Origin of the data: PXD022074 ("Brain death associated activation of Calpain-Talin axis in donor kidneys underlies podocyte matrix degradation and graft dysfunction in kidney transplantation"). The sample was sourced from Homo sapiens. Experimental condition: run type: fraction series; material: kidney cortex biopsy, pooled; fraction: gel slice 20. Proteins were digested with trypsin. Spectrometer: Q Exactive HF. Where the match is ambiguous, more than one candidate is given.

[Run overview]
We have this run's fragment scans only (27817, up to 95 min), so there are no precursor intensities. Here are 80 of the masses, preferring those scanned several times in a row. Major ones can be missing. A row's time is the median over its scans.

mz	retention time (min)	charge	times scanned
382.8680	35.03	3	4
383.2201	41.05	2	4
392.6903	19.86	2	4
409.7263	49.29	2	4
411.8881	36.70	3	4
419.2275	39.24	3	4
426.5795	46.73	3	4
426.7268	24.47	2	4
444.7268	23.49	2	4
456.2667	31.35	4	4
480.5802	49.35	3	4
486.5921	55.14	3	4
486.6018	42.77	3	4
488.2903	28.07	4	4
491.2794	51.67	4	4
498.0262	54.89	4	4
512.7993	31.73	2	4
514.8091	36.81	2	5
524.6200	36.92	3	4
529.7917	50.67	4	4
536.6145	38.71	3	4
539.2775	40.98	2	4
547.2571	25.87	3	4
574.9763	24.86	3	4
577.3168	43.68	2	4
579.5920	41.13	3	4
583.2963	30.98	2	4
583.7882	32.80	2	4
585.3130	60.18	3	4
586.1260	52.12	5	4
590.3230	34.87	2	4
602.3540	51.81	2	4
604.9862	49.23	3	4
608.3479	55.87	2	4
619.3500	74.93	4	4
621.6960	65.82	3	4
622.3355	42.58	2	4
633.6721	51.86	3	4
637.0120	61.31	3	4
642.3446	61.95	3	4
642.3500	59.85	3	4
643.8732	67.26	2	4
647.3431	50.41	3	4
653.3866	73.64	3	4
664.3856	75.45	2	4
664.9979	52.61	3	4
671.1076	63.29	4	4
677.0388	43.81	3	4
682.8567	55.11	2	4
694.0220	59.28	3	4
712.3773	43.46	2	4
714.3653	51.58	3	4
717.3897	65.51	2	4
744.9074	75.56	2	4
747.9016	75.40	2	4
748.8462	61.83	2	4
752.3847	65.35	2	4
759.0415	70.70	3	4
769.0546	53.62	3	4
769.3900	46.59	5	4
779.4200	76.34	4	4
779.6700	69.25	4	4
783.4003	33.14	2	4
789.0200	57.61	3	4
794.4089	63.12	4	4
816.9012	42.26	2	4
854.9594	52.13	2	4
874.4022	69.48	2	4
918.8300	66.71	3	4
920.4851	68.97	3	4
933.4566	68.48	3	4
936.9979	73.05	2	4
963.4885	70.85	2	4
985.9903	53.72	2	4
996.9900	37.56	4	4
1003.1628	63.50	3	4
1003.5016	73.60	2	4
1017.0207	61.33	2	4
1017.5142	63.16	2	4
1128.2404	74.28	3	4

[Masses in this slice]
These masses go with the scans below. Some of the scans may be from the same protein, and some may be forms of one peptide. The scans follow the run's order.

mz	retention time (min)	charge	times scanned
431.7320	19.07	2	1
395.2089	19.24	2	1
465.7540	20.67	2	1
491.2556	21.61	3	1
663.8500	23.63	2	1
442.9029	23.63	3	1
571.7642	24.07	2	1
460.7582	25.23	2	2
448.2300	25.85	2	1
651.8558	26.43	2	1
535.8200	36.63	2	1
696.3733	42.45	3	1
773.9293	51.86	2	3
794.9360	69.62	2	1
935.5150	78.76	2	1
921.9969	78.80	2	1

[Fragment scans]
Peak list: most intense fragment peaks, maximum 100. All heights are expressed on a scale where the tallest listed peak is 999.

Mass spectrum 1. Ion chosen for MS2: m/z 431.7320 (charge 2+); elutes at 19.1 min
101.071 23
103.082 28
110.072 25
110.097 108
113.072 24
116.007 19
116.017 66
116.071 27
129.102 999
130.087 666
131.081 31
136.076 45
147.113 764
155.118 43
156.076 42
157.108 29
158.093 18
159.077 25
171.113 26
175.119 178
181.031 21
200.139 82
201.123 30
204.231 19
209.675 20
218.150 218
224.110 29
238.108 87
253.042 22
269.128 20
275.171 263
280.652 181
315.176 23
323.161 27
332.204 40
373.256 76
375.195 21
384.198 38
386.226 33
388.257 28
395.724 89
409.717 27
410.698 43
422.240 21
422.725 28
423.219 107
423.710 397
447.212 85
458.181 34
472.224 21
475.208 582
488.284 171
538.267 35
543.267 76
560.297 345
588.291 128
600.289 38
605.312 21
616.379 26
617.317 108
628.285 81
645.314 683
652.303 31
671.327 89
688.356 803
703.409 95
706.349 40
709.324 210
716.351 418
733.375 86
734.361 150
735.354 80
Peak identities:
* 147.113 = y1 +K
* 218.150 = y2 +A
* 275.171 = y3 +G
* 388.257 = y4 +I
* 605.312 = y6 +GC(+57.02)
* 706.349 = y7 +T
* 315.176 = b3 +RTG
* 475.208 = b4 +C(+57.02)
* 238.108 = b4 2+
* 588.291 = b5 +I
* 645.314 = b6 +G
* 323.161 = b6 2+
* 716.351 = b7 +A
* 129.102 = y1-H2O
* 130.087 = y1-NH3
* 200.139 = y2-H2O
* 201.123 = y2-NH3
* 458.181 = b4-NH3
* 628.285 = b6-NH3
* 447.212 = a4
* 560.297 = a5
* 617.317 = a6
* 688.356 = a7
* 422.725 = parent-H2O 2+
* 423.219 = parent-NH3 2+
* 131.081 = internal TG-CO
* 159.077 = internal TG
* 171.113 = internal IG
Matches:
1. RTGC(+57.02)IGAK: confident, 99%
From: Large ribosomal subunit protein uL5 (RPL11, P62913)

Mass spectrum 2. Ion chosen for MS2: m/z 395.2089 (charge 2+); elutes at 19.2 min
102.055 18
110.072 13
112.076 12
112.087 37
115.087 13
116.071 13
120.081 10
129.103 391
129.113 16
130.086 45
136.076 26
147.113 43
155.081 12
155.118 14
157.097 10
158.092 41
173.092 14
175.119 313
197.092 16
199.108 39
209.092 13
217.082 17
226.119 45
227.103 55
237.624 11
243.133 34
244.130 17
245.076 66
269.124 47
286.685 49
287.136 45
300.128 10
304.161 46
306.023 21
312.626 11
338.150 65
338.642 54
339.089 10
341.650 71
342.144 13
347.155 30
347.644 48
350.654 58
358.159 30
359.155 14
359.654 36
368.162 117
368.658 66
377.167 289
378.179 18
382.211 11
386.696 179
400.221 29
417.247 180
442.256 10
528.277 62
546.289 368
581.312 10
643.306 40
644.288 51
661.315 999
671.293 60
Peak identities:
* 147.113 = y1 +K
* 546.289 = y6
* 661.315 = y7 +D
* 244.130 = b2 +KD
* 528.277 = b6
* 643.306 = b7 +D
* 129.103 = y1-H2O
* 130.086 = y1-NH3
* 359.155 = y4-NH3
* 644.288 = y7-NH3
* 226.119 = b2-H2O
* 227.103 = b2-NH3
* 199.108 = b4-NH3 2+
* 386.696 = parent-NH3 2+
Matches:
1. KDGLGGDK: likely, 75%
From: Metabotropic glycine receptor (GPR158, Q5T848), if the peptide is right

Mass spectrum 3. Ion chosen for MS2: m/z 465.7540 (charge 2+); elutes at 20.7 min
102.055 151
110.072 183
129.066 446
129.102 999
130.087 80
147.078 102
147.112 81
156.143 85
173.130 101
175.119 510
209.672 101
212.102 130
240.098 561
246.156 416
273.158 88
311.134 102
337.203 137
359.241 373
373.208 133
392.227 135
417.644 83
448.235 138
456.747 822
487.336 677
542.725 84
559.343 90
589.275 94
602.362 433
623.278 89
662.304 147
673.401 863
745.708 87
Peak identities:
* 175.119 = y1 +R
* 246.156 = y2 +A
* 359.241 = y3 +L
* 487.336 = y4 +K
* 602.362 = y5 +D
* 673.401 = y6 +A
* 337.203 = y6 2+
* 392.227 = y7-H2O 2+
* 240.098 = b2-H2O
* 311.134 = b3-H2O
* 102.055 = a1
* 456.747 = parent-H2O 2+
Matches:
1. EQADKLAR: confident, 99%
From: Ras-related protein Rab-13 (RAB13, P51153)

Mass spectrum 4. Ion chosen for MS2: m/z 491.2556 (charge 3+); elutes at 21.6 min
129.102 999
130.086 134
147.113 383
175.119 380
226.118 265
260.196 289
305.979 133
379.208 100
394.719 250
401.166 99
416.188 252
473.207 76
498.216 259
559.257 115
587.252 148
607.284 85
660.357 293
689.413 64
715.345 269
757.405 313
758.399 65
Peak identities:
* 147.113 = y1 +K
* 260.196 = y2 +L
* 660.357 = y6
* 757.405 = y7 +P
* 379.208 = y7 2+
* 416.188 = b4
* 473.207 = b5 +G
* 587.252 = b6 +N
* 715.345 = b7 +K
* 129.102 = y1-H2O
* 130.086 = y1-NH3
* 559.257 = a6
* 401.166 = internal PSTD
* 498.216 = internal PPSTD
Matches:
1. RSGN(+0.98)GNKPPSTDLK: probable, 95%
From: Ras-related protein Rab-13 (RAB13, P51153)

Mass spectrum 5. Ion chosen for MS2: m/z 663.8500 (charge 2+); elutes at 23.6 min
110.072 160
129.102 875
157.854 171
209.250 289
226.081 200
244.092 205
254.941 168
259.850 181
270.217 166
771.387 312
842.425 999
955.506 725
Peak identities:
* 771.387 = y6
* 842.425 = y7 +A
* 955.506 = y8 +I
* 244.092 = b2 +NE
* 226.081 = b2-H2O
* 110.072 = immonium H
Matches:
1. NEKIAVHC(+57.02)TVR: probable, 90%
From: Large ribosomal subunit protein uL5 (RPL11, P62913)

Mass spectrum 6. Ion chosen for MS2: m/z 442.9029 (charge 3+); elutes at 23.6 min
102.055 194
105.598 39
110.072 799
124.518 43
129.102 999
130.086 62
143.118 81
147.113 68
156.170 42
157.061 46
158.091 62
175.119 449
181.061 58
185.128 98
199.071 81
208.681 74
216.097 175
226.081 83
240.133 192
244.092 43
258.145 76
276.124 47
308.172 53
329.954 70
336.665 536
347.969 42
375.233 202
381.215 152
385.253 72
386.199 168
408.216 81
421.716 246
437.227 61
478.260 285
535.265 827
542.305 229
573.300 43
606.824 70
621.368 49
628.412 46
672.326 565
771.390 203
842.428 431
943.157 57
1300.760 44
The same neutral mass as scan 5, in a different charge state and at about the same time. The peaks in common include that scan's b2, y6 and y7.
Peak identities:
* 175.119 = y1 +R
* 375.233 = y3 +TV
* 535.265 = y4 +C(+57.02)
* 672.326 = y5 +H
* 336.665 = y5 2+
* 771.390 = y6 +V
* 386.199 = y6 2+
* 842.428 = y7 +A
* 421.716 = y7 2+
* 478.260 = y8 2+ +I
* 542.305 = y9 2+ +K
* 606.824 = y10 2+ +E
* 244.092 = b2 +NE
* 158.091 = y1-NH3
* 226.081 = b2-H2O
* 216.097 = a2
* 437.227 = parent-NH3 3+
* 185.128 = internal IA
* 240.133 = internal EK-H2O
* 258.145 = internal EK
* 308.172 = internal AVH
* 102.055 = immonium E
* 110.072 = immonium H
Matches:
1. NEKIAVHC(+57.02)TVR: confident, 99%
From: Large ribosomal subunit protein uL5 (RPL11, P62913)

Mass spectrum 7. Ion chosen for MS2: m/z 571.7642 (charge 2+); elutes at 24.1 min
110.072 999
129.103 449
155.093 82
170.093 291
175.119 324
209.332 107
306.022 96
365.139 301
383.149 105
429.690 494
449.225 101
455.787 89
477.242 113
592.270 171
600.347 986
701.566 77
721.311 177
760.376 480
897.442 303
Peak identities:
* 175.119 = y1 +R
* 600.347 = y6
* 760.376 = y7 +C(+57.02)
* 897.442 = y8 +H
* 449.225 = y8 2+
* 383.149 = b3 +NMH
* 365.139 = b3-H2O
* 110.072 = immonium H
Matches:
1. NMHC(+57.02)PASGIR: probable, 90%
From: SPRY domain-containing protein 7 (SPRYD7, Q5W111)

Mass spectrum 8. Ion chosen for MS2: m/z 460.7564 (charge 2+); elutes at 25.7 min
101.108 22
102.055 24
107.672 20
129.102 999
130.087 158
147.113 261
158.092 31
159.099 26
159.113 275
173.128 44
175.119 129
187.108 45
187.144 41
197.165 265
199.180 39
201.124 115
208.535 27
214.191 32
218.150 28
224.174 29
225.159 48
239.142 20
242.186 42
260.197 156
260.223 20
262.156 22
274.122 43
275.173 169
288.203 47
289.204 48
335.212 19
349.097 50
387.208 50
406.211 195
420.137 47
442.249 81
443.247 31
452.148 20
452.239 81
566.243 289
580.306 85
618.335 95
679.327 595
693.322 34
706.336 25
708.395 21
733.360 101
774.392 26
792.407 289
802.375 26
Peak identities:
* 147.113 = y1 +K
* 218.150 = y2 +A
* 275.173 = y3 +G
* 406.211 = y4 +M
* 566.243 = y5 +C(+57.02)
* 679.327 = y6 +I
* 792.407 = y7 +I
* 242.186 = b2 +KI
* 129.102 = y1-H2O
* 130.087 = y1-NH3
* 201.124 = y2-NH3
* 224.174 = b2-H2O
* 225.159 = b2-NH3
* 101.108 = a1
* 214.191 = a2
* 452.239 = parent-NH3 2+
* 274.122 = internal IC(+57.02)
* 349.097 = internal C(+57.02)MG
* 387.208 = internal IIC(+57.02)
* 420.137 = internal C(+57.02)MGA
Matches:
1. KIIC(+57.02)MGAK: confident, 99%
From: Gamma-glutamylcyclotransferase (GGCT, O75223)

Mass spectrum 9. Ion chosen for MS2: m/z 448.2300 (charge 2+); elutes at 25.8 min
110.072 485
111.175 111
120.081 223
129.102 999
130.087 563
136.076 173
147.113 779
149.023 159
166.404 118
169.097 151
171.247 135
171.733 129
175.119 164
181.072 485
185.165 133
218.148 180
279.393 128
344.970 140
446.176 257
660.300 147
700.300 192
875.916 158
Peak identities: nothing assigned
Matches: no peptide assigned

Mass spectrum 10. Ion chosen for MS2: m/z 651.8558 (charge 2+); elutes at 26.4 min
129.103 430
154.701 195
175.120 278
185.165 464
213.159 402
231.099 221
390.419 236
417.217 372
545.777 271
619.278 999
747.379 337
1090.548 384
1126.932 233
Peak identities:
* 175.120 = y1 +R
* 417.217 = y3 +NQ
* 619.278 = y5 +SD
* 747.379 = y6 +K
* 1090.548 = y9 +TEL
* 545.777 = y9 2+
* 213.159 = b2 +VL
* 185.165 = a2
* 231.099 = internal TE
Matches:
1. VLTELKSDNQR: confident, 99%
From: Protein phosphatase 1 regulatory subunit 12B (PPP1R12B, O60237)

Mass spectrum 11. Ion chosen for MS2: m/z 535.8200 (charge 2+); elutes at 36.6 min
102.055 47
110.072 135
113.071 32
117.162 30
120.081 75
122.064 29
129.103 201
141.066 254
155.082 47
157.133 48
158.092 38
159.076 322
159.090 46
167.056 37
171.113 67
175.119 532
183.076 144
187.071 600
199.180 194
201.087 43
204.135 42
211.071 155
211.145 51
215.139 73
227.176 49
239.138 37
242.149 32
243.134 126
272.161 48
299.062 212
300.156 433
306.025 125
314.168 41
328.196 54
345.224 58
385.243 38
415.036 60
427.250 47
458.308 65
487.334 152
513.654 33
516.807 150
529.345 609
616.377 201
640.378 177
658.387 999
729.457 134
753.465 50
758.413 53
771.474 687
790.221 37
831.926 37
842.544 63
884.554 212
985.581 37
Peak identities:
* 175.119 = y1 +R
* 658.387 = y5
* 771.474 = y6 +L
* 884.554 = y7 +I
* 187.071 = b2 +EG
* 300.156 = b3 +I
* 158.092 = y1-NH3
* 243.134 = y4-NH3 2+
* 640.378 = y5-H2O
* 753.465 = y6-H2O
* 102.055 = a1
* 159.076 = a2
* 272.161 = a3
* 171.113 = internal GI
* 199.180 = internal IL-CO
* 227.176 = internal IL
Matches:
1. EGILRVEVR: likely, 80%
From: Membralin (TMEM259, Q4ZIN3), if the peptide is right

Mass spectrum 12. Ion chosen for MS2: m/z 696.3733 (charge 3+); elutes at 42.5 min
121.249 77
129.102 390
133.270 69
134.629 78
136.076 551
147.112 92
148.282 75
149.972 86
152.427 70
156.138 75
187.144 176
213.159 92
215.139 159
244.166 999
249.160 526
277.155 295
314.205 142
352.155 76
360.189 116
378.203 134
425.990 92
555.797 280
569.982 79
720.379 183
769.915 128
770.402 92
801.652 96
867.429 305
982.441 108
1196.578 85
Peak identities: nothing assigned
Matches: not identified

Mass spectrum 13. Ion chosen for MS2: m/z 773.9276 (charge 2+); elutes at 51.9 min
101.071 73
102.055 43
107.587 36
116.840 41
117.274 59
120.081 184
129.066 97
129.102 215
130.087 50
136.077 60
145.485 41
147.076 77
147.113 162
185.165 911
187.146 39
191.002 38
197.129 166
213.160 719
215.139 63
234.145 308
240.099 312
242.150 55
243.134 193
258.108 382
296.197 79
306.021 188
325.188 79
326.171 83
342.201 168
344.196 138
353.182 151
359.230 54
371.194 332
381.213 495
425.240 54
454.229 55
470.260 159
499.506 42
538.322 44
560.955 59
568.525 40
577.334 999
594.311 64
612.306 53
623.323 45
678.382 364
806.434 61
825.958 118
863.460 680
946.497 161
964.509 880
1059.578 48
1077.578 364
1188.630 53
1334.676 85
Peak identities:
* 147.113 = y1 +K
* 234.145 = y2 +S
* 381.213 = y3 +F
* 577.334 = y5 +PV
* 678.382 = y6 +T
* 806.434 = y7 +Q
* 863.460 = y8 +G
* 964.509 = y9 +T
* 213.160 = b2 +VL
* 342.201 = b3 +E
* 470.260 = b4 +Q
* 129.102 = y1-H2O
* 130.087 = y1-NH3
* 946.497 = y9-H2O
* 1059.578 = y10-H2O
* 1188.630 = y11-NH3
* 185.165 = a2
* 187.146 = internal LT-CO
* 197.129 = internal PV
* 215.139 = internal LT
* 240.099 = internal EQ-H2O
* 242.150 = internal QL
* 243.134 = internal LE
* 258.108 = internal EQ
* 344.196 = internal PVF
* 353.182 = internal LEQ-H2O
* 371.194 = internal LEQ
* 101.071 = immonium Q
* 102.055 = immonium E
* 120.081 = immonium F
Matches:
1. VLEQLTGQTPVFSK: confident, 99%
From: Large ribosomal subunit protein uL5 (RPL11, P62913)

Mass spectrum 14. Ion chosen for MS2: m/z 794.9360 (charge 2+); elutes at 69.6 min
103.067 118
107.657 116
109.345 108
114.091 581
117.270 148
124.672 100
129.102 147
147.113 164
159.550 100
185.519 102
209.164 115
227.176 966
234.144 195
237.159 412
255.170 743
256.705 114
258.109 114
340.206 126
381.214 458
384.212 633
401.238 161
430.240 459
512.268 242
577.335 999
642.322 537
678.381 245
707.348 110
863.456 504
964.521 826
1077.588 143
Relative to scan 13, this peptide measures about 42.02 Da heavier. Recurring here: scan 13's y1, y2, y3, y5, y6, y8 and y9. Shifted by that mass: scan 13's b2 to 255.170, b3 to 384.212, b4 to 512.268.
Peak identities:
* 147.113 = y1 +K
* 234.144 = y2 +S
* 381.214 = y3 +F
* 577.335 = y5 +PV
* 678.381 = y6 +T
* 863.456 = y8 +GQ
* 964.521 = y9 +T
* 1077.588 = y10 +L
* 255.170 = b2 +(+42.01)-VL
* 384.212 = b3 +E
* 512.268 = b4 +Q
* 129.102 = y1-H2O
* 237.159 = b2-H2O
* 114.091 = a1
* 227.176 = a2
* 258.109 = internal EQ
Matches:
1. (+42.01)-VLEQLTGQTPVFSK: probable, 85%
From: Large ribosomal subunit protein uL5 (RPL11, P62913)

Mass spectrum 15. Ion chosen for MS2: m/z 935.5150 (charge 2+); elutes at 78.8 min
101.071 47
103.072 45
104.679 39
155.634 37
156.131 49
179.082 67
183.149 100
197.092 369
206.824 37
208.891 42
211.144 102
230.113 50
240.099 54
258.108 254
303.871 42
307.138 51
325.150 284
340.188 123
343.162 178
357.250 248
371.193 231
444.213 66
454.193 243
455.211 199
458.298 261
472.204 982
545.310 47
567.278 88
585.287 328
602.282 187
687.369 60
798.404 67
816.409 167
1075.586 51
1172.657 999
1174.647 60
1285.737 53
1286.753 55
Peak identities:
* 357.250 = y3 +PLK
* 458.298 = y4 +T
* 1172.657 = y10
* 1285.737 = y11 +I
* 343.162 = b3 +(+42.01)-ATQ
* 472.204 = b4 +E
* 585.287 = b5 +L
* 197.092 = b2-H2O
* 325.150 = b3-H2O
* 454.193 = b4-H2O
* 567.278 = b5-H2O
* 183.149 = internal IP-CO
* 211.144 = internal IP
* 230.113 = internal TQ
* 240.099 = internal QE-H2O
* 258.108 = internal QE
* 340.188 = internal PIE
* 371.193 = internal QEL
* 455.211 = internal PIED
* 602.282 = internal PIEDF
* 101.071 = immonium Q
Matches:
1. (+42.01)-ATQELIPIEDFITPLK: possible, 40%
From: Large ribosomal subunit protein mL40 (MRPL40, Q9NQ50), if the peptide is right

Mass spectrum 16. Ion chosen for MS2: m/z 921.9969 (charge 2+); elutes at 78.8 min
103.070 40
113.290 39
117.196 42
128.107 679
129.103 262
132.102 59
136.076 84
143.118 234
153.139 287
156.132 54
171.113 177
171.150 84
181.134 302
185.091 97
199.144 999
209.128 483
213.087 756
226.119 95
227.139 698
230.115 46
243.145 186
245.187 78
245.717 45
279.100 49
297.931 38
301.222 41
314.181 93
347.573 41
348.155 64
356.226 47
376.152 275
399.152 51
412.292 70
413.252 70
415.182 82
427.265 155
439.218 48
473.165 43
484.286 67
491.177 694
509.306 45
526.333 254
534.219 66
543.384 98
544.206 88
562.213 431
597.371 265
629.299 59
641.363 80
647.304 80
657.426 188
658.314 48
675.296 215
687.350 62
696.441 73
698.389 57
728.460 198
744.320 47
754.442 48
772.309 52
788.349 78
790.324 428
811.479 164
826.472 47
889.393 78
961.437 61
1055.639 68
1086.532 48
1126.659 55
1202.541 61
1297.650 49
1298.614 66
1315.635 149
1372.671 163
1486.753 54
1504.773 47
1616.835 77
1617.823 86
Peak identities:
* 132.102 = y1 +I
* 245.187 = y2 +I
* 543.384 = y5 +KIG
* 657.426 = y6 +N
* 728.460 = y7 +A
* 1055.639 = y10 +LDV
* 1616.835 = y15
* 227.139 = b2 +(+42.01)-LA
* 439.218 = b4 +PD
* 788.349 = b7 +YDA
* 209.128 = b2-H2O
* 128.107 = a1
* 199.144 = a2
* 314.181 = internal ANK
* 356.226 = internal NKI
* 376.152 = internal PDY
* 412.292 = internal KIGI
* 413.252 = internal VANK
* 415.182 = internal DALD
* 427.265 = internal ANKI
* 491.177 = internal PDYD
* 562.213 = internal PDYDA
* 675.296 = internal PDYDAL
* 136.076 = immonium Y
Matches:
1. (+42.01)-LAPDYDALDVANKIGII: probable, 90%
From: Large ribosomal subunit protein uL23 (RPL23A, P62750)

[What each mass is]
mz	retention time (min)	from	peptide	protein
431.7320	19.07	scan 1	RTGC(+57.02)IGAK	RPL11
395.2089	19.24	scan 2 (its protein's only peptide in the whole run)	KDGLGGDK (uncertain)	GPR158, if the peptide is right (rests on one peptide)
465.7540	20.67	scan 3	EQADKLAR	RAB13
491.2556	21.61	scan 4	RSGN(+0.98)GNKPPSTDLK	RAB13
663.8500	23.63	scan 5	NEKIAVHC(+57.02)TVR	RPL11
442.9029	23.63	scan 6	NEKIAVHC(+57.02)TVR	RPL11
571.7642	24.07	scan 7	NMHC(+57.02)PASGIR	SPRYD7
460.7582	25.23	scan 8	KIIC(+57.02)MGAK	GGCT
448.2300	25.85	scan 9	unassigned	-
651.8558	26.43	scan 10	VLTELKSDNQR	PPP1R12B
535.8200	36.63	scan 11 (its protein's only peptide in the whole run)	EGILRVEVR (uncertain)	TMEM259, if the peptide is right (rests on one peptide)
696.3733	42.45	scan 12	unassigned	-
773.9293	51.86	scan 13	VLEQLTGQTPVFSK	RPL11
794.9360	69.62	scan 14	(+42.01)-VLEQLTGQTPVFSK	RPL11
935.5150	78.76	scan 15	(+42.01)-ATQELIPIEDFITPLK (only a guess)	MRPL40, if the peptide is right
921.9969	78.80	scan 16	(+42.01)-LAPDYDALDVANKIGII	RPL23A

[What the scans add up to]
- Scans 1, 5, 6, 13 and 14: 3 peptides of Large ribosomal subunit protein uL5 (RPL11, P62913). These scans cover residues 39-52, 65-75 and 147-154 of its 178 residues.
- Scans 3 and 4: 2 peptides of Ras-related protein Rab-13 (RAB13, P51153). These scans cover residues 134-141 and 177-190 of its 203 residues.